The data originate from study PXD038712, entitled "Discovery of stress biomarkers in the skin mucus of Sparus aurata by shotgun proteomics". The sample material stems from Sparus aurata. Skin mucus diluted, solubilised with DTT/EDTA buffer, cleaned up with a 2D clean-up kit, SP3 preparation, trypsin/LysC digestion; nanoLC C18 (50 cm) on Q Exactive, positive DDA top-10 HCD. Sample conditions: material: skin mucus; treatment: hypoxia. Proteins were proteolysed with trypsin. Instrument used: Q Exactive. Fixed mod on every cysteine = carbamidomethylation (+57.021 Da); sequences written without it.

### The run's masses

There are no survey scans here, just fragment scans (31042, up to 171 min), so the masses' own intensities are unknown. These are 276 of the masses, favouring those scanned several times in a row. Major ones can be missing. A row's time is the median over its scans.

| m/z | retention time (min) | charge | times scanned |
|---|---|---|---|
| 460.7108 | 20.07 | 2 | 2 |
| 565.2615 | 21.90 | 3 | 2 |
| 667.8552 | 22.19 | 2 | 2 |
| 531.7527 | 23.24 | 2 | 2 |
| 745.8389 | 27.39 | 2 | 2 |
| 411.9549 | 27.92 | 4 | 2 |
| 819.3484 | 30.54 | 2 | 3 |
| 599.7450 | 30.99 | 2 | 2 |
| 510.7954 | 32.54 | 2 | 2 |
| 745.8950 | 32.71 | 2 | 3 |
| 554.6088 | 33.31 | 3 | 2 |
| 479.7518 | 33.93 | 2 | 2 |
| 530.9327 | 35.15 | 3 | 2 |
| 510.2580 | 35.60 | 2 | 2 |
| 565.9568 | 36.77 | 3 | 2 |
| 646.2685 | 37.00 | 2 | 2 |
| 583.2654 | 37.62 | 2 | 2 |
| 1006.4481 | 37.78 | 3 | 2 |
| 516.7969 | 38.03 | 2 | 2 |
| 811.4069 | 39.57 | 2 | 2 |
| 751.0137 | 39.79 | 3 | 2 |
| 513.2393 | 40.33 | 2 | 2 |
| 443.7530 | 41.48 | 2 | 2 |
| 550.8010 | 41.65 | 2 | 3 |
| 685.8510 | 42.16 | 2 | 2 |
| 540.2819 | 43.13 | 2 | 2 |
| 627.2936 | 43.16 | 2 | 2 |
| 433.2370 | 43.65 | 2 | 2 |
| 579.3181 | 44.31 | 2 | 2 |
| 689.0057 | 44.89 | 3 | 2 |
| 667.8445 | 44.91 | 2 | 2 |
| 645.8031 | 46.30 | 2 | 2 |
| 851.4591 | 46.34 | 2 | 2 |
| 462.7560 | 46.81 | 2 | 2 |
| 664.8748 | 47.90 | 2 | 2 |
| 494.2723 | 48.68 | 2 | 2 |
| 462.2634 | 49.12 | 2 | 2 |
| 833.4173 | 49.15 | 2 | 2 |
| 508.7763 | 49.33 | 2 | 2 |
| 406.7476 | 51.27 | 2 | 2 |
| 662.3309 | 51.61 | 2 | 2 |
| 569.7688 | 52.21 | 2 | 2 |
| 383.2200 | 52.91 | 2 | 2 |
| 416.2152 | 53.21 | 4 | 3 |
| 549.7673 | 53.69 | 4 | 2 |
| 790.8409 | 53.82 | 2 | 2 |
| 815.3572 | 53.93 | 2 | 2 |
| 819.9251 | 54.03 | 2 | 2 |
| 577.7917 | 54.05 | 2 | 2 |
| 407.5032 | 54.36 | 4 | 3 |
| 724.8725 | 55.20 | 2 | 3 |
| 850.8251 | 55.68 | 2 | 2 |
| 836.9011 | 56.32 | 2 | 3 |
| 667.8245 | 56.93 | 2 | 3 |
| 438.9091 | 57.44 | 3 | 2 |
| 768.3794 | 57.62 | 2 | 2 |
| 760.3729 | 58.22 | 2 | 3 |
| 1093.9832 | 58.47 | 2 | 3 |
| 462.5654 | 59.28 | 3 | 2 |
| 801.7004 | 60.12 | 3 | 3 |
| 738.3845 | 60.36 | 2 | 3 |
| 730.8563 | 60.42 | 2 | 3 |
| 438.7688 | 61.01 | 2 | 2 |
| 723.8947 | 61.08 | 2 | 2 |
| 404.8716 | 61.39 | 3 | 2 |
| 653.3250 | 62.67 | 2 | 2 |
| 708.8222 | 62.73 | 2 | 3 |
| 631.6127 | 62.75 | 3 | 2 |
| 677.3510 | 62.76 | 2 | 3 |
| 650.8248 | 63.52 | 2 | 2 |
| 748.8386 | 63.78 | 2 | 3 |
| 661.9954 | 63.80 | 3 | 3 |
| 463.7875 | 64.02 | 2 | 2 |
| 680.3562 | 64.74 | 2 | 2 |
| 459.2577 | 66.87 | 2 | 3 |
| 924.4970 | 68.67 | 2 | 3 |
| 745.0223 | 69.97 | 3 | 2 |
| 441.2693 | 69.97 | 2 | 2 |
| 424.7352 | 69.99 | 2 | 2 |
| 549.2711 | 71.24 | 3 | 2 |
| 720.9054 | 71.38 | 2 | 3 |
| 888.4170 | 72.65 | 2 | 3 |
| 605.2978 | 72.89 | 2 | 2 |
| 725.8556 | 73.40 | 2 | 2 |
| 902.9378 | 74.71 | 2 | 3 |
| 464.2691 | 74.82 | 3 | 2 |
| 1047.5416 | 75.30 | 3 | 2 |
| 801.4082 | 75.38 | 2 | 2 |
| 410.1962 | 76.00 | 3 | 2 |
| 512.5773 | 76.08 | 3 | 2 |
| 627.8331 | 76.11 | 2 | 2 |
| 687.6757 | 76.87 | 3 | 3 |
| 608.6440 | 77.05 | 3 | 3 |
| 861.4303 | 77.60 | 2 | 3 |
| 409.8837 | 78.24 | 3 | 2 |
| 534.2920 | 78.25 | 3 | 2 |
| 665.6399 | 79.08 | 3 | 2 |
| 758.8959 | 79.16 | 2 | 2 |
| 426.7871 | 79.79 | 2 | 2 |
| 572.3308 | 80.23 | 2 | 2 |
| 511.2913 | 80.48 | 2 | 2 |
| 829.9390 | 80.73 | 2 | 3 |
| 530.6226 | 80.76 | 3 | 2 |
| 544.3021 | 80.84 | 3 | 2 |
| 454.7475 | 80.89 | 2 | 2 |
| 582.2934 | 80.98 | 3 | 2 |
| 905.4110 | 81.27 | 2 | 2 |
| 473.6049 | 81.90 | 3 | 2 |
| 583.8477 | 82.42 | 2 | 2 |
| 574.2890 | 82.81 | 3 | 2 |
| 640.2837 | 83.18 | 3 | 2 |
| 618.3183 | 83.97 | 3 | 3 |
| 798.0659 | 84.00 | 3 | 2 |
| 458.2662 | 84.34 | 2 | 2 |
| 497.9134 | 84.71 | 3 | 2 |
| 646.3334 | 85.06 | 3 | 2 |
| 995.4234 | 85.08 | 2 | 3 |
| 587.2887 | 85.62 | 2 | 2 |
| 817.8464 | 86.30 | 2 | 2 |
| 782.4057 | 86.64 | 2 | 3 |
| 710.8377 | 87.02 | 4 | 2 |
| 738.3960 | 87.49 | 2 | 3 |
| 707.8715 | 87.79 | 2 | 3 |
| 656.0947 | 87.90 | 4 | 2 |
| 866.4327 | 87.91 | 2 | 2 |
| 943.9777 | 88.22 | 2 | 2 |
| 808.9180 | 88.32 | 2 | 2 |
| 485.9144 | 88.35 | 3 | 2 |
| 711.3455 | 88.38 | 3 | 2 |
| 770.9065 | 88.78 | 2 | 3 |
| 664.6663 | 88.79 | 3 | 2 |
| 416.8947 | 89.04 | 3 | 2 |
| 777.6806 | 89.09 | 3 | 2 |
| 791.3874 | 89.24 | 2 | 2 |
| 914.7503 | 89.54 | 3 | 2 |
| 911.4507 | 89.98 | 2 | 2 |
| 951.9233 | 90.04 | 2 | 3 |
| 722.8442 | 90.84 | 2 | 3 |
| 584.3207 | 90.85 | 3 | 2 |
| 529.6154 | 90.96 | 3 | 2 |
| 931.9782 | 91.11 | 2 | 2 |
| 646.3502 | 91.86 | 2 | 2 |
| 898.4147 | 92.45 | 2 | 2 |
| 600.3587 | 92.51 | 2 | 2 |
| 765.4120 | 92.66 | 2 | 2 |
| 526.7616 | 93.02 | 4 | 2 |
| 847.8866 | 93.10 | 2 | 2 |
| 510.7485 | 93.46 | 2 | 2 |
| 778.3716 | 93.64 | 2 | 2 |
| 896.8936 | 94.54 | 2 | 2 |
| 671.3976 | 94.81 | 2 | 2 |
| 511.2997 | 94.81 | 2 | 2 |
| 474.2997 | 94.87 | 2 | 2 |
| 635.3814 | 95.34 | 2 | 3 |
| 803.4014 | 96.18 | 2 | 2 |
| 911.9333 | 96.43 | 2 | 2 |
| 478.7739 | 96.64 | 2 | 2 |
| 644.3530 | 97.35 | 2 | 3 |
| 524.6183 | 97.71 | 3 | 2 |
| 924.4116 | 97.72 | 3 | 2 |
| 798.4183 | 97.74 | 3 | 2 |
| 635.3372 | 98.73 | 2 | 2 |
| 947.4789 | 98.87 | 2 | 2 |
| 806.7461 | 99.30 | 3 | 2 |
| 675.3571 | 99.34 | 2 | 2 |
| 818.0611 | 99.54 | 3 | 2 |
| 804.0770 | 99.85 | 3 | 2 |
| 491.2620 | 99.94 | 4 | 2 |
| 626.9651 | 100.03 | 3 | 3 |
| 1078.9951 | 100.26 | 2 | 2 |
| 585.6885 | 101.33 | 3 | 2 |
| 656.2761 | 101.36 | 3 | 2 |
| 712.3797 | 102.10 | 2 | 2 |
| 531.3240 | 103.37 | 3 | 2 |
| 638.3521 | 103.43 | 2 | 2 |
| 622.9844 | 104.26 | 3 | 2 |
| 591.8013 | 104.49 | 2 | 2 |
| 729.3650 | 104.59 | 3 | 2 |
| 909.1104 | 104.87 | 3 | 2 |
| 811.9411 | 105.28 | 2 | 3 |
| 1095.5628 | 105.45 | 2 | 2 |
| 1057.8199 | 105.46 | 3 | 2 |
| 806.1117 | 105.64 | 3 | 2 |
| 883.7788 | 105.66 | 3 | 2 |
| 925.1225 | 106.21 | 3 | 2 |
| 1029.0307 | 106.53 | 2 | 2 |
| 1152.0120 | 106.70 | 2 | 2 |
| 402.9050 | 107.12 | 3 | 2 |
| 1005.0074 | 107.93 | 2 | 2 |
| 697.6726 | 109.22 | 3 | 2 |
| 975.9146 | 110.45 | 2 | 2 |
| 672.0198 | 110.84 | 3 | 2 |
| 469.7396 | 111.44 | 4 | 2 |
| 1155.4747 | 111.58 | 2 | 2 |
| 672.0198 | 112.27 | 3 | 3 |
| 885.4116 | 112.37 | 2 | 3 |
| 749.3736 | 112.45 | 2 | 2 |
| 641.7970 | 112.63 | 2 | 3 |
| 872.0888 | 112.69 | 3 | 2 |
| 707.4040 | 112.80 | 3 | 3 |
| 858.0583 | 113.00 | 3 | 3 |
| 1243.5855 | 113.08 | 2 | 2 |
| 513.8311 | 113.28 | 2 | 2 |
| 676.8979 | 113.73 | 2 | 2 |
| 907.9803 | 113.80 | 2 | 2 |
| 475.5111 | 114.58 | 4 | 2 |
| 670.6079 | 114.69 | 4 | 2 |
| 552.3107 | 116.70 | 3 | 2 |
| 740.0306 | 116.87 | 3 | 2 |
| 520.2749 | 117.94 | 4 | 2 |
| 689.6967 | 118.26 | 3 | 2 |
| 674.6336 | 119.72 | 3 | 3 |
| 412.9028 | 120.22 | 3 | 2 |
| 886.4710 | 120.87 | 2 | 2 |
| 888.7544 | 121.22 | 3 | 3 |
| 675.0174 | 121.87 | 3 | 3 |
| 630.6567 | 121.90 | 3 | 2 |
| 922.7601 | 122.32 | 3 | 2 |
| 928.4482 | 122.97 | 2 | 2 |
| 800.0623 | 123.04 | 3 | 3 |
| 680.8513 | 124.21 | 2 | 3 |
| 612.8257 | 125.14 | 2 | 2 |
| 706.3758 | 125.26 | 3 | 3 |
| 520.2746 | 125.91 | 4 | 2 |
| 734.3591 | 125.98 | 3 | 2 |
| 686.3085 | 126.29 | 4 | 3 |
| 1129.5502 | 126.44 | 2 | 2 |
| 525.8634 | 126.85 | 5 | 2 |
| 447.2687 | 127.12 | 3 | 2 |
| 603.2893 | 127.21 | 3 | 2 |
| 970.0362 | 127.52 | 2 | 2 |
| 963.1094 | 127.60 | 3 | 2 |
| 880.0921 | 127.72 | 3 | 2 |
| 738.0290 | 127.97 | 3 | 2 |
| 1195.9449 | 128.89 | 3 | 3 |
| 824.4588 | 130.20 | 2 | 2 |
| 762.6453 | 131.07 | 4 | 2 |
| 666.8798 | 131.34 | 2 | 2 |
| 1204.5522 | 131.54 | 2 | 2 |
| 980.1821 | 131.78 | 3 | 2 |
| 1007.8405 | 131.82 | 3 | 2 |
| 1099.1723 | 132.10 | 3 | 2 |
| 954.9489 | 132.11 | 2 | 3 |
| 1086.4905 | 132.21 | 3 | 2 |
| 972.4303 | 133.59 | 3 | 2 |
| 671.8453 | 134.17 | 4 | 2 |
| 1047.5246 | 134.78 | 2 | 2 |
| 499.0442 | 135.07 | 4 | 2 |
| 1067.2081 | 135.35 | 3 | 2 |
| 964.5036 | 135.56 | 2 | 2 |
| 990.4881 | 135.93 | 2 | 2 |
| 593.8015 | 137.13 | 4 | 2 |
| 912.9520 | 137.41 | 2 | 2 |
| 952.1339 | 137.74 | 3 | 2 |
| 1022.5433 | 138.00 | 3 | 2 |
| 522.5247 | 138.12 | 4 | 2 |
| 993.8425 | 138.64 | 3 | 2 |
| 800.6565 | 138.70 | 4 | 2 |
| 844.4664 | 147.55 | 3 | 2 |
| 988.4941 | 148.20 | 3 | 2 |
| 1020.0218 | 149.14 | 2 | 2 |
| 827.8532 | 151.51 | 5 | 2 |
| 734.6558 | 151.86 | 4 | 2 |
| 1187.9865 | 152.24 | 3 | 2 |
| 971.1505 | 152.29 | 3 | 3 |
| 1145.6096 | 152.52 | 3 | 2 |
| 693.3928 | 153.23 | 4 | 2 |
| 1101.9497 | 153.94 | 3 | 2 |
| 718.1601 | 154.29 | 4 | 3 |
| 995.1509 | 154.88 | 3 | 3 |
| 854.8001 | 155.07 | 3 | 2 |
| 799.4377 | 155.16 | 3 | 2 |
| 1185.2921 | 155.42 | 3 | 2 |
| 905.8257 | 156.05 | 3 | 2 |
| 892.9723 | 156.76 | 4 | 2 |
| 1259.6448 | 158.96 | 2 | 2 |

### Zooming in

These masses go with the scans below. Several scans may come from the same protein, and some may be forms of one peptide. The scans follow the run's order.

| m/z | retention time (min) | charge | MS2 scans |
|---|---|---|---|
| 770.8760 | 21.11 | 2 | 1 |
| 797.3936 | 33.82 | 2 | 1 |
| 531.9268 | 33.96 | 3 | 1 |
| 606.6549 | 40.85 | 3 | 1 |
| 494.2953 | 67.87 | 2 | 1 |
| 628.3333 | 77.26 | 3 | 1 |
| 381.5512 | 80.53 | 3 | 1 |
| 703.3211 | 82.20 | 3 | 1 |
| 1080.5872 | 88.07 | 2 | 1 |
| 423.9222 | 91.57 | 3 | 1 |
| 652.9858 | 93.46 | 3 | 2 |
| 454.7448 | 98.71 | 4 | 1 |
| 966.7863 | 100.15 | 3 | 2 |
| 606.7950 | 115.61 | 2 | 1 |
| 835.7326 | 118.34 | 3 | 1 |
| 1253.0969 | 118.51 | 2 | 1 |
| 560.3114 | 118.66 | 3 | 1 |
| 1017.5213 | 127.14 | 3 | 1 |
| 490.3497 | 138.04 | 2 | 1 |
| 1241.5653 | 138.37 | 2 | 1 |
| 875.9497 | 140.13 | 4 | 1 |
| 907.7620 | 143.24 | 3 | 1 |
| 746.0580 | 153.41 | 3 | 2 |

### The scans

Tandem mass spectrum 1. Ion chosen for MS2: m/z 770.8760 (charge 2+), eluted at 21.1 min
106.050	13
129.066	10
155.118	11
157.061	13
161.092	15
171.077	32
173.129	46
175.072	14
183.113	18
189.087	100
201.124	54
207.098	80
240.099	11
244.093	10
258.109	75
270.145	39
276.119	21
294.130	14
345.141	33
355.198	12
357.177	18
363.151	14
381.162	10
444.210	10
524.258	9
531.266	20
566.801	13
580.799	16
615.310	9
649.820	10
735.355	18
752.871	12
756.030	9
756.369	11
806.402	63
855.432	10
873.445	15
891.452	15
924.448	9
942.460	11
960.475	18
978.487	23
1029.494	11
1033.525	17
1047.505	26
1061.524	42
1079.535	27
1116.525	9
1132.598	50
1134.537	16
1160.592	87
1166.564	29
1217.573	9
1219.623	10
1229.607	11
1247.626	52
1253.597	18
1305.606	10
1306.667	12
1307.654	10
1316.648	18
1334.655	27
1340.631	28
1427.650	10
Peptide call: no peptide assigned

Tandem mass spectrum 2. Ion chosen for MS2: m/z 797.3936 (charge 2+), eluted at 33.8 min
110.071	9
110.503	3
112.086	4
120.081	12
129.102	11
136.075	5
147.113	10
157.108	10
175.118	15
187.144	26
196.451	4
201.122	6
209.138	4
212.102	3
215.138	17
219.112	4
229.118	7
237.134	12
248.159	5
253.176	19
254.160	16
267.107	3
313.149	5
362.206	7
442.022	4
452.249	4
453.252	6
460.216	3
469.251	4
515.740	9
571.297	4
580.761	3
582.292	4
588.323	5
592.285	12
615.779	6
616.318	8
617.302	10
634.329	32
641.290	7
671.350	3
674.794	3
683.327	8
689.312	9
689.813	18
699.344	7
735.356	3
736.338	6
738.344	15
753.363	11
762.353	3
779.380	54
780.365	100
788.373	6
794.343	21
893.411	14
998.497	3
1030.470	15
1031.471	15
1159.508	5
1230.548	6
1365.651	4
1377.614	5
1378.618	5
Peptide call: VEYGFADDRHSAVK - 90%
Peak labels:
ion	m/z
imm. H	110.071
imm. R-17	112.086
imm. F	120.081
y1-18	129.102
imm. Y	136.075
y1	147.113
a2	201.122
b2	229.118
b12^2+	674.794
y12^2+	683.327
prec-18^2+	788.373
y9	998.497
y12	1365.651

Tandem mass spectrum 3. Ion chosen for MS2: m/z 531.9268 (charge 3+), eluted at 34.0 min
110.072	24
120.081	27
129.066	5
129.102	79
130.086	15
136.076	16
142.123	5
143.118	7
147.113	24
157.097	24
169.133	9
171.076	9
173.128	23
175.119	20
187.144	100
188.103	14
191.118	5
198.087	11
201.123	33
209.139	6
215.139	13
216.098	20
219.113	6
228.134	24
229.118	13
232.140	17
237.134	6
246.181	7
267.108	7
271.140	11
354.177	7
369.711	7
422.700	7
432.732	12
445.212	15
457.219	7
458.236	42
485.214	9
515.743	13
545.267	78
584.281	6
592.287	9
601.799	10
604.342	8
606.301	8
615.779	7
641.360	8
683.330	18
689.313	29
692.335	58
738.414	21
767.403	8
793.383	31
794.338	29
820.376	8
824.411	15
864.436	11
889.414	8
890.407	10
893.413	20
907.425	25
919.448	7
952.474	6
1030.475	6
Same neutral mass as scan 2, at another charge and at about the same time. Shared peaks include scan 2's b2, y1 and y12^2+.
Peptide call: VEYGFADDRHSAVK - 90%
Peak labels:
ion	m/z
imm. H	110.072
imm. F	120.081
y1-18	129.102
y1-17	130.086
imm. Y	136.076
y1	147.113
a2	201.123
b2	229.118
y2	246.181
y11^2+	601.799
y12^2+	683.330
Apparently also in the isolation window: GVNTFSPEGR (2+, m/z 532.26): b2 157.097, y1 175.119, y2 232.140, b3 271.140, y4 458.236, y5 545.267, y6 692.335, y7 793.383, y8 907.425

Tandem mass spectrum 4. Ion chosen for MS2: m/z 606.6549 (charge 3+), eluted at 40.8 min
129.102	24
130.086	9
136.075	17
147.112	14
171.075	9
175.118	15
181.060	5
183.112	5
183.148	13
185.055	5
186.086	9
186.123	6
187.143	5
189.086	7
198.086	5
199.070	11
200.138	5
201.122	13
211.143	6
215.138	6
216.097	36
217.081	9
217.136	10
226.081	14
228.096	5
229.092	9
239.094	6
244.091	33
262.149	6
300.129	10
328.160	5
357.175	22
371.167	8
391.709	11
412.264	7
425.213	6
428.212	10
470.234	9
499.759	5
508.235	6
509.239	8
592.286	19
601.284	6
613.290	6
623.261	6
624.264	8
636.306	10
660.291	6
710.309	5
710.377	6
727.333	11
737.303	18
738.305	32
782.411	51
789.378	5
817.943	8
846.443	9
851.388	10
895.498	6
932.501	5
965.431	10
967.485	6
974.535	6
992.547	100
Peptide call: NELAANNVPLPSGEHKK - 99%
Peak labels:
ion	m/z
y1-18	129.102
y1-17	130.086
y1	147.112
int. PL-28	183.148
int. AN	186.086
int. PL	211.143
a2	216.097
b2-18	226.081
int. NN	229.092
b2	244.091
y4-18^2+	262.149
int. ANN	300.129
int. NNV	328.160
b3	357.175
int. AANN	371.167
y7^2+	391.709
y3	412.264
int. NNVP	425.213
b4	428.212
b6	613.290
int. PSGEHK	636.306
b7-17	710.309
b7	727.333
y7	782.411
y8	895.498
y9-18	974.535
y9	992.547

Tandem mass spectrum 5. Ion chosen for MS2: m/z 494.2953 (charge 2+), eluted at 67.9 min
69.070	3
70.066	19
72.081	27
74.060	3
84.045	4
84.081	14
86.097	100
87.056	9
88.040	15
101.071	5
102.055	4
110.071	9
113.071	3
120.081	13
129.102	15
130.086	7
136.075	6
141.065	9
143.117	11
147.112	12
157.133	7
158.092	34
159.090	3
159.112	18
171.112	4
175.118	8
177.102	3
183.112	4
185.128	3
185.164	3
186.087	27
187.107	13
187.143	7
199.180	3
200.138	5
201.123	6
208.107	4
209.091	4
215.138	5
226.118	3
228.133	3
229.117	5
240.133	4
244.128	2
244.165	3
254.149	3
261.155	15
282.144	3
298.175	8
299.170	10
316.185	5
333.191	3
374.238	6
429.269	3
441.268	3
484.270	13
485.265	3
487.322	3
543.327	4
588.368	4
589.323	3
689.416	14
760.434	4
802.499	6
Peptide call: NAITTLINK - 99%
Peak labels:
ion	m/z
imm. T	74.060
imm. K-17	84.081
imm. L/I	86.097
a1	87.056
y1-18	129.102
y1-17	130.086
y1	147.112
int. AI-28	157.133
a2	158.092
int. AI	185.128
b2	186.087
int. IT-28	187.143
int. IN-28	200.138
int. IT	215.138
int. IN	228.133
y2-17	244.128
y4^2+	244.165
y2	261.155
b3-17	282.144
int. ITT-18	298.175
b3	299.170
int. ITT	316.185
y3	374.238
int. ITTL	429.269
y4	487.322
y5	588.368
y6	689.416
y7	802.499

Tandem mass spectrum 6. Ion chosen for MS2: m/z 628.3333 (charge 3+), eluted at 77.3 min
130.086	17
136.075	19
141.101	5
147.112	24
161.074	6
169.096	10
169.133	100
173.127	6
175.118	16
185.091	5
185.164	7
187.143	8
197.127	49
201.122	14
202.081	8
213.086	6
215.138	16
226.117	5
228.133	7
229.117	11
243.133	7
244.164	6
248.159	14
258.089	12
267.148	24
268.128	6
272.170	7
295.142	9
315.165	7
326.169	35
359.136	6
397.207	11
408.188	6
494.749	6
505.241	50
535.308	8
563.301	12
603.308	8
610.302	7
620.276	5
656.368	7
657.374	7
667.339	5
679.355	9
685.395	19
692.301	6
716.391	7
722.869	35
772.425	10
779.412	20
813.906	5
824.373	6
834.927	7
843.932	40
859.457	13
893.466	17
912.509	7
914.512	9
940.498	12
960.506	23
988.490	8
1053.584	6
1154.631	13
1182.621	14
Peptide call: PVEISAAARPICIPCTK - 99%
Peak labels:
ion	m/z
y1-17	130.086
y1	147.112
a2	169.133
int. IS-28	173.127
b2	197.127
int. IS	201.122
int. EI-28	215.138
int. VE	229.117
int. EI	243.133
y2	248.159
int. PC	258.089
b3	326.169
int. PCT	359.136
y3	408.188
y8^2+	494.749
y4	505.241
y12^2+	679.355
y13^2+	722.869
y14^2+	779.412
y15-18^2+	834.927
y15^2+	843.932
y16^2+	893.466
y8	988.490

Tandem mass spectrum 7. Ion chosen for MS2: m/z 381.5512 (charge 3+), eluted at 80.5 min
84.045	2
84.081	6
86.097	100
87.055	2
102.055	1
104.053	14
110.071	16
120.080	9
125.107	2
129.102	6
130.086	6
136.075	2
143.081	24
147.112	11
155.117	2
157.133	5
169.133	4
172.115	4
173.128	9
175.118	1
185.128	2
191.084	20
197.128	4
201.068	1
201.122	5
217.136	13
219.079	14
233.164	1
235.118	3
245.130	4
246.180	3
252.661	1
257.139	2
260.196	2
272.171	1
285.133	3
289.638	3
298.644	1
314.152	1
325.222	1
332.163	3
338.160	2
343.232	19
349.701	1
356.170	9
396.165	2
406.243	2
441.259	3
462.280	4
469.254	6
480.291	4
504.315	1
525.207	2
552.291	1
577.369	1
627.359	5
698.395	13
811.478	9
Peptide call: LSMLAFHPVK - 95%
Peak labels:
ion	m/z
imm. K-17	84.081
imm. L/I	86.097
imm. M	104.053
imm. H	110.071
imm. F	120.080
y1-18	129.102
y1-17	130.086
y1	147.112
int. LA-28	157.133
int. PV-28	169.133
a2	173.128
int. LA	185.128
int. SM-28	191.084
int. PV	197.128
int. SM-18	201.068
b2	201.122
int. ML-28	217.136
int. SM	219.079
int. HP	235.118
int. ML	245.130
y2	246.180
int. FH-28	257.139
int. FH	285.133
b3-18	314.152
y3-18	325.222
b3	332.163
y3	343.232
y6^2+	349.701
int. AFH	356.170
y7^2+	406.243
y4-18	462.280
int. LAFH	469.254
y4	480.291
y5	627.359
y6	698.395
y7	811.478

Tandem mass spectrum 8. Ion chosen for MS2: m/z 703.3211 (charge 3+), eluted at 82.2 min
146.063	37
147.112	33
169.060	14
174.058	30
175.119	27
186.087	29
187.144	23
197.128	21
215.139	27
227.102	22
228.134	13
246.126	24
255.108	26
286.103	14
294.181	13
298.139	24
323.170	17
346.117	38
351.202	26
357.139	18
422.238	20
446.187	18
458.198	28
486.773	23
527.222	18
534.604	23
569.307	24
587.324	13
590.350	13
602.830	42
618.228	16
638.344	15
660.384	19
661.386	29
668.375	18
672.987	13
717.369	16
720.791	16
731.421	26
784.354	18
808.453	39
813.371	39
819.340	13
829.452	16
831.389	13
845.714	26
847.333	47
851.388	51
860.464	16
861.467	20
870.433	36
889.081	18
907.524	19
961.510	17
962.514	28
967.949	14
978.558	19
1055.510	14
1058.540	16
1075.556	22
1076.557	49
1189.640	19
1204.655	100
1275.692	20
Peptide call: [+42.0106]-MEQNHKQDGQSDVFAGFK - 99%
Peak labels:
ion	m/z
a1	146.063
y1	147.112
b1	174.058
y2	294.181
y3	351.202
y4	422.238
b8^2+	527.222
y5	569.307
y6	668.375
b12^2+	720.791
y8	870.433
y17^2+	967.949
y10	1055.510
Apparently also in the isolation window: ANCIDSTAAPEAVFASEVKK (3+, m/z 703.35): b2 186.087, b3 346.117, y5 590.350, y6 661.386, y7 808.453, y8 907.524, y9 978.558, y11 1204.655, y12 1275.692

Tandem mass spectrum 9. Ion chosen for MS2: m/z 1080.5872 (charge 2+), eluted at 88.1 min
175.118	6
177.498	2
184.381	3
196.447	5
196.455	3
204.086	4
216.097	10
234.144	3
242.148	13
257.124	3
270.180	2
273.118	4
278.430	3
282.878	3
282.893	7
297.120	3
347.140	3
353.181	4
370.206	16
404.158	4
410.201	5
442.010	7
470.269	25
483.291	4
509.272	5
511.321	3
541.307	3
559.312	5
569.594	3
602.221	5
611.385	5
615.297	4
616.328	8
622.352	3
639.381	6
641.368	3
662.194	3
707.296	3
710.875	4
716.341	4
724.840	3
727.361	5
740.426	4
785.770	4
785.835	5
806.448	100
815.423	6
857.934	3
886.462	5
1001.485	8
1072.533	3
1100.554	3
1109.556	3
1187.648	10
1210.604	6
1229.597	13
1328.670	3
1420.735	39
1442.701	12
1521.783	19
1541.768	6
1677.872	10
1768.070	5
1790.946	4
Peptide call: LQQLGVTPITTSDPPAAPPTR - 99%
Peak labels:
ion	m/z
y1	175.118
b2	242.148
int. QQ	257.124
int. LGV	270.180
b3-17	353.181
b3	370.206
y4	470.269
b4	483.291
y5	541.307
a6	611.385
int. PITTSD	615.297
b6-17	622.352
b6	639.381
y14^2+	710.875
b7	740.426
y8	806.448
y11	1109.556
y12	1210.604
y14	1420.735
y15	1521.783
y17	1677.872
y18	1790.946

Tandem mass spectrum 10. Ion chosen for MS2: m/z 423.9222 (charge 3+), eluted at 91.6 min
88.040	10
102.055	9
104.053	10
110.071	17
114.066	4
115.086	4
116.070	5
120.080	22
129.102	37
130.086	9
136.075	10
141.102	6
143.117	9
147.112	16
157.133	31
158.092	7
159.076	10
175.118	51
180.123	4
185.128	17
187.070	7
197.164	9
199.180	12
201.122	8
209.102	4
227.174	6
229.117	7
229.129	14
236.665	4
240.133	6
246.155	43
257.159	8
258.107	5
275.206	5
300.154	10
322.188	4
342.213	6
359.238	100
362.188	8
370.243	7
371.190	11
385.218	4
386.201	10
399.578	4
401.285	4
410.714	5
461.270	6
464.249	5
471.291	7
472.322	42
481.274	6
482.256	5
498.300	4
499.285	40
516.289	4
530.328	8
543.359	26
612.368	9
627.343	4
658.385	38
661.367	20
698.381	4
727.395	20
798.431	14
Peptide call: KQELIDALIAR - 99%
Peak labels:
ion	m/z
imm. D	88.040
imm. E	102.055
b2-18^2+	120.080
int. AL-28	157.133
y1-17	158.092
int. DA-28	159.076
y1	175.118
y3^2+	180.123
int. AL	185.128
int. DA	187.070
int. LI-28	199.180
int. ID-28	201.122
int. LI	227.174
int. ID	229.117
y2-17	229.129
y4^2+	236.665
b2-17	240.133
y2	246.155
b2	257.159
int. QE	258.107
int. IDA	300.154
y3-17	342.213
y3	359.238
int. QEL	371.190
b3	386.201
a4	471.291
y4	472.322
b4-18	481.274
b4-17	482.256
y9-18^2+	498.300
b4	499.285
y5	543.359
b5	612.368
y6	658.385
b6	727.395
b7	798.431

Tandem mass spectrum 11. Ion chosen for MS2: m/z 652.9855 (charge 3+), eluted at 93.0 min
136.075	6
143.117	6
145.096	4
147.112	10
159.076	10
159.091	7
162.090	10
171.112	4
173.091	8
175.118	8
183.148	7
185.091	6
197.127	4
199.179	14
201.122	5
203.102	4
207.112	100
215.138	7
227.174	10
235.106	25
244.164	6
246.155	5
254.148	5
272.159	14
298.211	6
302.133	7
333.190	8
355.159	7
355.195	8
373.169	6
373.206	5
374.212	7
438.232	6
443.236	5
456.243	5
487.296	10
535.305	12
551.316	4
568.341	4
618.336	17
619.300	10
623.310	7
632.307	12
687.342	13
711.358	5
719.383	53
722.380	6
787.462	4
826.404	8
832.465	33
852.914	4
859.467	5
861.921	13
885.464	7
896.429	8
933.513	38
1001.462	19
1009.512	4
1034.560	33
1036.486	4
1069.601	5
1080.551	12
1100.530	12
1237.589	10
Peptide call: SFATEAIHVGQEPEQWK - 99%
Peak labels:
ion	m/z
y1	147.112
imm. W	159.091
a2	207.112
b2	235.106
int. ATE	302.133
y2	333.190
int. QEP	355.159
int. ATEA	373.169
y3-18	443.236
y10^2+	619.300
y5	687.342
y12^2+	711.358
y14^2+	826.404
y15-18^2+	852.914
y15^2+	861.921
y8	1001.462
y9	1100.530
y10	1237.589

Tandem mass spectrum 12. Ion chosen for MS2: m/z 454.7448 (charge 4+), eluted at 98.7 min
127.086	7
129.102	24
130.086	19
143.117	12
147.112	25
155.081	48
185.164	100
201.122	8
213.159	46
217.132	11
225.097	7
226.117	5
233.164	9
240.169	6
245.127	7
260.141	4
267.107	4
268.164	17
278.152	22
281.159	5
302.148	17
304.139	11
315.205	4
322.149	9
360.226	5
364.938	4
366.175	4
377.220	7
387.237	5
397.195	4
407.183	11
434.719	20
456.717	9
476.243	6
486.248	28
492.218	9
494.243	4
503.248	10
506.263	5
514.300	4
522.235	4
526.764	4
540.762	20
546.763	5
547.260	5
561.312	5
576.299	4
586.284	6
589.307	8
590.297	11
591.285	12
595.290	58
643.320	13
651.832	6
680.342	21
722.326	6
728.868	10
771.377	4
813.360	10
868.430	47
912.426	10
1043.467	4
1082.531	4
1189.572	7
Peptide call: VIFPGLPSHPQHEVMK - 99%
Peak labels:
ion	m/z
int. PG-28	127.086
y1-18	129.102
y1-17	130.086
y1	147.112
int. PG	155.081
a2	185.164
b2	213.159
int. FP-28	217.132
int. SH	225.097
int. PQ	226.117
int. FP	245.127
y2-18	260.141
int. HE	267.107
int. PGL	268.164
y2	278.152
int. FPG	302.148
int. PSH-18	304.139
int. PSH	322.149
b3	360.226
y13^4+	364.938
int. HEV	366.175
y3	377.220
y10^3+	397.195
y7^2+	434.719
y13^3+	486.248
int. PQHE	492.218
y8-18^2+	494.243
y8^2+	503.248
y4	506.263
b5	514.300
y9^2+	546.763
int. PSHPQ	547.260
y10-18^2+	586.284
int. PGLPSH	589.307
int. PQHEV	591.285
y10^2+	595.290
y5	643.320
y11^2+	651.832
y12^2+	680.342
int. PQHEVM	722.326
y13^2+	728.868
y6	771.377
y7	868.430
y10	1189.572

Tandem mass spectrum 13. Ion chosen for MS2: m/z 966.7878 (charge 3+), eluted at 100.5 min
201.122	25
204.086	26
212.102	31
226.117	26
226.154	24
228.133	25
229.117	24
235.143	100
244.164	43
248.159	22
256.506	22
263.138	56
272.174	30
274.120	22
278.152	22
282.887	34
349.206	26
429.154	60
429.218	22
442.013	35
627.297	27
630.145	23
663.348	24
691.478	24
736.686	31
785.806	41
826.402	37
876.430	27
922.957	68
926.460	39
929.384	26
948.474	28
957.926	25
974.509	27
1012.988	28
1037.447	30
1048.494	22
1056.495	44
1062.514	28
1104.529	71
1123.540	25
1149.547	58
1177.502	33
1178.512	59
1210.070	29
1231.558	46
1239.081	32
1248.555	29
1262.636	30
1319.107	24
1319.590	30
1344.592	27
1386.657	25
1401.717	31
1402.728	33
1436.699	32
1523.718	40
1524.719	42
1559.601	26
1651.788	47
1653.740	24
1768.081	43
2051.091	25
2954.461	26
Peptide call: no peptide assigned

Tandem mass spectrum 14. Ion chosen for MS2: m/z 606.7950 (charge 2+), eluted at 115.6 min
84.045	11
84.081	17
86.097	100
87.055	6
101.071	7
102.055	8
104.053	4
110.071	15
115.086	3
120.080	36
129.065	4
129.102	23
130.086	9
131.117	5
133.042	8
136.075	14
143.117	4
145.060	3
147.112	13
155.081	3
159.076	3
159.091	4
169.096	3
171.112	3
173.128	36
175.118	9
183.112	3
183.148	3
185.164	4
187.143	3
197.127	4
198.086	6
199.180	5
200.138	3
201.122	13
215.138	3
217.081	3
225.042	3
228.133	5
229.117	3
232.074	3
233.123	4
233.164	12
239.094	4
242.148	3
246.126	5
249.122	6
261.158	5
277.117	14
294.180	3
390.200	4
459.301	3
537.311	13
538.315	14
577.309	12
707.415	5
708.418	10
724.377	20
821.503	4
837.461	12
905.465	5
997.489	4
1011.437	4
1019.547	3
Peptide call: GSACLFSALMR - 99%
Peak labels:
ion	m/z
imm. L/I	86.097
imm. M	104.053
imm. F	120.080
imm. C(cam)	133.042
b2	145.060
y1	175.118
b3-18	198.086
y5	577.309
y6	724.377
y7	837.461
y8	997.489

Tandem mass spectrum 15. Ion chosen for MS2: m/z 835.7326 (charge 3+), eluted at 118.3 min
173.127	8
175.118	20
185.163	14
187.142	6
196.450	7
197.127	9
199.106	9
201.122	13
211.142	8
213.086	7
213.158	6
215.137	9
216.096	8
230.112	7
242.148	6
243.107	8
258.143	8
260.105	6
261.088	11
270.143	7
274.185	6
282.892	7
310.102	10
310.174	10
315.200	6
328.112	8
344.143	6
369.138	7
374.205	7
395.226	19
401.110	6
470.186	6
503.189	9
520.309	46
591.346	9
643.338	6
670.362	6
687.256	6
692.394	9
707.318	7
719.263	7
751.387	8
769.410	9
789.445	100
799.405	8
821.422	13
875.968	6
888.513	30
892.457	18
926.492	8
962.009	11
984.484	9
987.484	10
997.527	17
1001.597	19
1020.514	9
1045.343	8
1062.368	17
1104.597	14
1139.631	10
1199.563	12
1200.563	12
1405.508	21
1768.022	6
Peptide call: MENQSENNDIDDVIVPTAPLYK - 99%
Peak labels:
ion	m/z
int. VI-28	185.163
int. VP	197.127
int. PT	199.106
int. PL	211.142
int. VI	213.158
int. QS	216.096
int. NQ	243.107
b2	261.088
int. PTA	270.143
y2	310.174
int. DID	344.143
int. PLY	374.205
y7^2+	395.226
b4	503.189
y4	520.309
y5	591.346
int. PTAPLY	643.338
y6	692.394
b6	719.263
y7	789.445
y8	888.513
y9	1001.597
b9-17	1045.343
b9	1062.368
b12	1405.508

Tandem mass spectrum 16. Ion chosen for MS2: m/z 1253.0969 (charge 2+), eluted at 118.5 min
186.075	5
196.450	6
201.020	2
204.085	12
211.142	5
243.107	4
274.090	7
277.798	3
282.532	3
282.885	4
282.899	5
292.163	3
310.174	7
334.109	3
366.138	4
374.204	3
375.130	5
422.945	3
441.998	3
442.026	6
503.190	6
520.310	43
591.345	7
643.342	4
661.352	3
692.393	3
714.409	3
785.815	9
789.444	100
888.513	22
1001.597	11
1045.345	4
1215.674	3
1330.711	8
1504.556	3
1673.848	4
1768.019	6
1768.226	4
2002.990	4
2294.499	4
Same neutral mass as scan 15, in a different charge state and at about the same time. Recurring here: scan 15's b4, y2, y4, y5, y6, y7, y8 and y9.
Peptide call: MENQSENNDIDDVIVPTAPLYK - 90%
Peak labels:
ion	m/z
int. PL	211.142
int. NQ	243.107
y2-18	292.163
y2	310.174
int. PLY	374.204
b3	375.130
b4	503.190
y4	520.310
y5	591.345
int. PTAPLY	643.342
y6	692.393
y7	789.444
y8	888.513
y9	1001.597
b9-17	1045.345
y12	1330.711
y18	2002.990

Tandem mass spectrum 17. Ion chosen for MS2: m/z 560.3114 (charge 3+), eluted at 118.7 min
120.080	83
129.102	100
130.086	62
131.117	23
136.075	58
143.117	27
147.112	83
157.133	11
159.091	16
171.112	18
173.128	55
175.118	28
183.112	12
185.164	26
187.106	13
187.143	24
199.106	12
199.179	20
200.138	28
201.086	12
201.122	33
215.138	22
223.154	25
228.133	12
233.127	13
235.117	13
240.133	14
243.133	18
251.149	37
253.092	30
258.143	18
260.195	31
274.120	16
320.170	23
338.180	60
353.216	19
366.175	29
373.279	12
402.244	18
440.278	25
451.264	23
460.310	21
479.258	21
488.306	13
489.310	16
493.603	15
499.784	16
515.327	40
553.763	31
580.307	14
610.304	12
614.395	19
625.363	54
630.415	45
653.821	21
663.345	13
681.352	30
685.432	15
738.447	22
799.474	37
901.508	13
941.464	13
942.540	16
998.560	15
Peptide call: SLHIETPYIHDILK - 99%
Peak labels:
ion	m/z
y1-18	129.102
y1-17	130.086
imm. Y	136.075
y1	147.112
int. TP-28	171.112
a2	173.128
b2-18	183.112
y3^2+	187.143
int. TP	199.106
b2	201.122
int. IE-28	215.138
int. LH-28	223.154
int. IE	243.133
int. LH	251.149
int. HD	253.092
y2	260.195
b3-18	320.170
b3	338.180
int. IHD	366.175
y3	373.279
b4	451.264
int. IHDI	479.258
y4	488.306
y12^3+	493.603
y8^2+	499.784
b5	580.307
y5	625.363
b11^2+	653.821
b6-18	663.345
b6	681.352
y6	738.447
y7	901.508
b8	941.464
y8	998.560

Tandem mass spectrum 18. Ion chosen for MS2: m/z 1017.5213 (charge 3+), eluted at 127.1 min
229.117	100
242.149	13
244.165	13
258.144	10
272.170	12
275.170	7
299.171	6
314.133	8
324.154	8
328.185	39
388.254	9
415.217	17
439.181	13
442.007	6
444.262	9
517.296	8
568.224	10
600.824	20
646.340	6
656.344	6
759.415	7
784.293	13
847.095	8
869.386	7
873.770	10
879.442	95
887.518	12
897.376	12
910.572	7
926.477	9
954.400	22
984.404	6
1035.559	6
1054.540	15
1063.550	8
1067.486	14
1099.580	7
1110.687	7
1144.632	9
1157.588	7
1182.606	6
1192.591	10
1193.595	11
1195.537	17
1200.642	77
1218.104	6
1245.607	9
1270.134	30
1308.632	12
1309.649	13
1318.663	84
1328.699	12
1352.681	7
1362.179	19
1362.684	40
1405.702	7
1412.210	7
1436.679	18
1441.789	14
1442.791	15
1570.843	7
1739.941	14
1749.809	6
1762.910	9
Peptide call: DIVSPPEDESELGLQLQPTDKLEELQK - 99%
Peak labels:
ion	m/z
b2	229.117
int. LQ	242.149
y2-17	258.144
y2	275.170
int. GLQ	299.171
int. PTD	314.133
int. PPE	324.154
b3	328.185
y3	388.254
b4	415.217
int. PPED	439.181
y7^2+	444.262
y4	517.296
int. PPEDE	568.224
y10^2+	600.824
y5	646.340
y11-17^2+	656.344
y6	759.415
y7	887.518
y19^2+	1099.580
y10	1200.642
y22^2+	1270.134
y23-18^2+	1309.649
y23^2+	1318.663
y11	1328.699
y24^2+	1362.179
y24^2+ isotope	1362.684
y12	1441.789
y12 isotope	1442.791
y15	1739.941

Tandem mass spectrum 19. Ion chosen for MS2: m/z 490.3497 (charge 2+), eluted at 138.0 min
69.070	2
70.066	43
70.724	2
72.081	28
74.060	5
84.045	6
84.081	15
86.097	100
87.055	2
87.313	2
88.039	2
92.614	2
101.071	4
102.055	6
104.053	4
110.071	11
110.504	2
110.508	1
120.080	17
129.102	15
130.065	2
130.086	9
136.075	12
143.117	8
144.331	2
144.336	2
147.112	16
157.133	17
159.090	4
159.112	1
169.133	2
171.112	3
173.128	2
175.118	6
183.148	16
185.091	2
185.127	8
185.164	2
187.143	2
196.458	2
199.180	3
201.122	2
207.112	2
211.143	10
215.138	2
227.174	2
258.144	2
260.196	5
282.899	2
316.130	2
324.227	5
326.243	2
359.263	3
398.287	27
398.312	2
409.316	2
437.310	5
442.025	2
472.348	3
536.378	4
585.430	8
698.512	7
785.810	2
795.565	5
Peptide call: LAPLLLVLK - 99%
Peak labels:
ion	m/z
imm. P	70.066
imm. V	72.081
imm. K-17	84.081
imm. L/I	86.097
y1-18	129.102
y1-17	130.086
y1	147.112
a2	157.133
int. PL-28	183.148
b2	185.127
int. LL-28	199.180
int. PL	211.143
int. LL	227.174
y2	260.196
int. PLL	324.227
int. LLV	326.243
y3	359.263
y7^2+	398.287
int. PLLL	437.310
y4	472.348
int. PLLLV	536.378
y5	585.430
y6	698.512
y7	795.565

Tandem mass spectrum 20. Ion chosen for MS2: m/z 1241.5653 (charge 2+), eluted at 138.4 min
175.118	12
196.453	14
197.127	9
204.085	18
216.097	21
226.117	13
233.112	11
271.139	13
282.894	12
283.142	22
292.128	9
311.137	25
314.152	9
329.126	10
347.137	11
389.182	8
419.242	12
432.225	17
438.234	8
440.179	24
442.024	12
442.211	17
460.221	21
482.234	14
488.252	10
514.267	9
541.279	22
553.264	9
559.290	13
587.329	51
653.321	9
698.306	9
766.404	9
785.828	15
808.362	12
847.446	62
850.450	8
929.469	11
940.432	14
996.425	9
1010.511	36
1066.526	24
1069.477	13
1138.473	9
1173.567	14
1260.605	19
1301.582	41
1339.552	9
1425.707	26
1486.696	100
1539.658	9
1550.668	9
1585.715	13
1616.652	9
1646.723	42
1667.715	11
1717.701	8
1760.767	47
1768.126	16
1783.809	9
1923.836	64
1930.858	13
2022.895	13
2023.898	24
Peptide call: AGSMLVYNCPESYYPYPAMIR - 99%
Peak labels:
ion	m/z
y1	175.118
b3	216.097
b4-18	329.126
b4	347.137
int. GSML	389.182
y3	419.242
a5	432.225
b5-18	442.211
b5	460.221
b6-18	541.279
b6	559.290
y5	587.329
y7	847.446
b9	996.425
y8	1010.511
y9	1173.567
y10	1260.605
y12	1486.696
y13	1646.723
y14	1760.767
y15	1923.836
y16	2022.895
y16 isotope	2023.898

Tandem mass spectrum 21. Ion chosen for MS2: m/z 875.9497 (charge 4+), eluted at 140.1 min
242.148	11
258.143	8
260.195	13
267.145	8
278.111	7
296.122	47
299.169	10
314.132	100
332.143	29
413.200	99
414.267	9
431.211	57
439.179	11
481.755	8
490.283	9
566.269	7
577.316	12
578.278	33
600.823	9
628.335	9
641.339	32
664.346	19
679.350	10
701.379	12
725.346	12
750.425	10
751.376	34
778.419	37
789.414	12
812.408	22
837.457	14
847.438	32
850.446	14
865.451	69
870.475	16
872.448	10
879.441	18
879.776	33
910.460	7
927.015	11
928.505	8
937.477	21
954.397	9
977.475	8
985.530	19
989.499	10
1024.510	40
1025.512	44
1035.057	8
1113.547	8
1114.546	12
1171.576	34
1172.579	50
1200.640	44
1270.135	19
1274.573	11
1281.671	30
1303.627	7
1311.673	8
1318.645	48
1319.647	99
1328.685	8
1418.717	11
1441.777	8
Relative to scan 18, this peptide measures about 450.23 Da heavier. The peaks in common include scan 18's y10, y10^2+, y11, y12 and y22^2+. Moved by the same mass: scan 18's b2 to 679.350 (b5 here), b3 to 778.419 (b6 here), b4 to 865.451 (b7 here).
Peptide call: FFRDIVSPPEDESELGLQLQPTDKLEELQK - 90%
Peak labels:
ion	m/z
y2-17	258.143
a2	267.145
int. PTD-18	296.122
int. GLQ	299.169
int. PTD	314.132
int. PPED	439.179
b8^2+	481.755
b4	566.269
y10^2+	600.823
b5	679.350
a6	750.425
b6	778.419
a7	837.457
b7-18	847.438
b7	865.451
y15^2+	870.475
y23^3+	879.441
y23^3+ isotope	879.776
y16^2+	927.015
y18^2+	1035.057
b10-17	1171.576
y10	1200.640
y22^2+	1270.135
b11	1303.627
y11-17	1311.673
y11	1328.685
y12	1441.777

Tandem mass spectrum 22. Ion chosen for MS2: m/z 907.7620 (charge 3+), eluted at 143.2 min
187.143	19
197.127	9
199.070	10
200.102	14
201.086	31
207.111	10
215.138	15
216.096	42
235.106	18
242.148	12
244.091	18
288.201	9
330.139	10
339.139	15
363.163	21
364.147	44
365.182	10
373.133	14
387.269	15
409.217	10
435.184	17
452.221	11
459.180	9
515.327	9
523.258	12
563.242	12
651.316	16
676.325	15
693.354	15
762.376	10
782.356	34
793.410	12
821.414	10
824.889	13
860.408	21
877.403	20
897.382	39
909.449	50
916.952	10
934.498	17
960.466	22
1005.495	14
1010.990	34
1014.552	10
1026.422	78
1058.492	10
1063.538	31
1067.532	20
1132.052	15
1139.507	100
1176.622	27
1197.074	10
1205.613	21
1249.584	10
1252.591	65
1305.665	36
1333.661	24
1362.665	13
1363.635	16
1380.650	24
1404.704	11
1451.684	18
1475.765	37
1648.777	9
Peptide call: SQNEELTSLADEAQSLKDEMDVLR - 90%
Peak labels:
ion	m/z
b2-17	199.070
b2	216.096
y2	288.201
b3	330.139
int. NEE	373.133
y3	387.269
b4	459.180
y6	762.376
y14^2+	824.889
y15^2+	860.408
y7	877.403
y16^2+	916.952
y17^2+	960.466
y8	1005.495
y18^2+	1010.990
y19^2+	1067.532
y20^2+	1132.052
y10	1205.613
y11	1333.661
y12	1404.704
y14	1648.777

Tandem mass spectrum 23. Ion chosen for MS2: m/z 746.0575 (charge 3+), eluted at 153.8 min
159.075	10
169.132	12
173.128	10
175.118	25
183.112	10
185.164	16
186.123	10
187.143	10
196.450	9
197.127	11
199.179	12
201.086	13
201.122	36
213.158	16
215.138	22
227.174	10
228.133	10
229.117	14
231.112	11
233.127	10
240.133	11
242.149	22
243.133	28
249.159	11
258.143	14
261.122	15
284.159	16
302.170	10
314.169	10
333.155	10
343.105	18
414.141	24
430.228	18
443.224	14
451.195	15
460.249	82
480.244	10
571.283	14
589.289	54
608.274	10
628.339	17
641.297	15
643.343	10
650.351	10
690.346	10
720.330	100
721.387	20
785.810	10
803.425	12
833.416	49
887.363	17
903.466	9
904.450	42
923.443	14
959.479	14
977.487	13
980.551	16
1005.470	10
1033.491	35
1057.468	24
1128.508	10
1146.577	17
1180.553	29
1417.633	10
Peptide call: TSIQPYISSILEALMEPTSR - 98%
Peak labels:
ion	m/z
int. SI-28	173.128
y1	175.118
int. SI-18	183.112
int. IL-28	199.179
int. EA	201.086
int. SI	201.122
int. LE-28	215.138
int. IL	227.174
int. PY-28	233.127
int. IQ	242.149
int. LE	243.133
int. PY	261.122
b3-18	284.159
b3	302.170
int. LEA	314.169
b4	430.228
y4-17	443.224
y4	460.249
y5-18	571.283
y5	589.289
b6	690.346
y6	720.330
b7	803.425
y7	833.416
y8	904.450
b9-18	959.479
b9	977.487
y9	1033.491
y10	1146.577

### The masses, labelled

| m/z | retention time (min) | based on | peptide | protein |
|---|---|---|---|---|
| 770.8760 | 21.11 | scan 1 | unlabelled | - |
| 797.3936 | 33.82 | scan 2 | VEYGFADDRHSAVK | UGGT1 |
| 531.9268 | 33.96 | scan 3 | VEYGFADDRHSAVK | UGGT1 |
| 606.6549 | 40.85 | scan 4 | NELAANNVPLPSGEHKK | TMPO |
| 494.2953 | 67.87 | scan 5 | NAITTLINK | C3/C5 convertase (A0A671VFB9) |
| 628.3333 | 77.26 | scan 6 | PVEISAAARPICIPCTK | C3/C5 convertase (A0A671VFB9) |
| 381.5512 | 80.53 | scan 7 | LSMLAFHPVK | NIBAN2 |
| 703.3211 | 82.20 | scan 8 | [+42.0106]-MEQNHKQDGQSDVFAGFK | CTH |
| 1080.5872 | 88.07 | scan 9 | LQQLGVTPITTSDPPAAPPTR | MTMR6 |
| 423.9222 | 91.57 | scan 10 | KQELIDALIAR | XRCC6 |
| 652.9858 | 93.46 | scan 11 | SFATEAIHVGQEPEQWK | CTH |
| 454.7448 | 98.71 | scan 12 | VIFPGLPSHPQHEVMK | CTH |
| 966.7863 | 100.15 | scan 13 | unlabelled | - |
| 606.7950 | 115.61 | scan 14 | GSACLFSALMR | XRCC6 |
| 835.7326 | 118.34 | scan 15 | MENQSENNDIDDVIVPTAPLYK | tsg101a |
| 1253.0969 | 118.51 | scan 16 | MENQSENNDIDDVIVPTAPLYK | tsg101a |
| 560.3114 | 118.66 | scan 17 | SLHIETPYIHDILK | UGGT1 |
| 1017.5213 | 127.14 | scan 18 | DIVSPPEDESELGLQLQPTDKLEELQK | XRCC6 |
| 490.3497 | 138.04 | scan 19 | LAPLLLVLK | UGGT1 |
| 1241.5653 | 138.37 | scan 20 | AGSMLVYNCPESYYPYPAMIR | C3/C5 convertase (A0A671VFB9) |
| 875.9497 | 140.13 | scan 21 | FFRDIVSPPEDESELGLQLQPTDKLEELQK | XRCC6 |
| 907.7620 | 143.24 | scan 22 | SQNEELTSLADEAQSLKDEMDVLR | HOOK3 |
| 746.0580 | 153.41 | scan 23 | TSIQPYISSILEALMEPTSR | NIBAN2 |

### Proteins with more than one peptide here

- Scans 2, 3, 17 and 19: 3 peptides of UDP-glucose ceramide glucosyltransferase-like 1 (UGGT1, A0A671YMB6). These scans cover residues 417-430, 955-968 and 994-1002 of its 1539 residues.
- Scans 5, 6 and 20: 3 peptides of C3/C5 convertase (LOC115594248, A0A671VFB9). These scans cover residues 47-67, 277-285 and 571-587 of its 756 residues.
- Scans 7 and 23: 2 peptides of Niban apoptosis regulator 2a (NIBAN2, A0A671YY42). These scans cover residues 328-347 and 383-392 of its 864 residues.
- Scans 8, 11 and 12: 3 peptides of Cystathionine gamma-lyase (CTH, A0A671Z3I2). These scans cover residues 1-18, 23-39 and 296-311 of its 461 residues.
- Scans 10, 14, 18 and 21: 4 peptides of DNA helicase (XRCC6, A0A671TZ73). These scans cover residues 237-266, 399-409 and 621-631 of its 634 residues.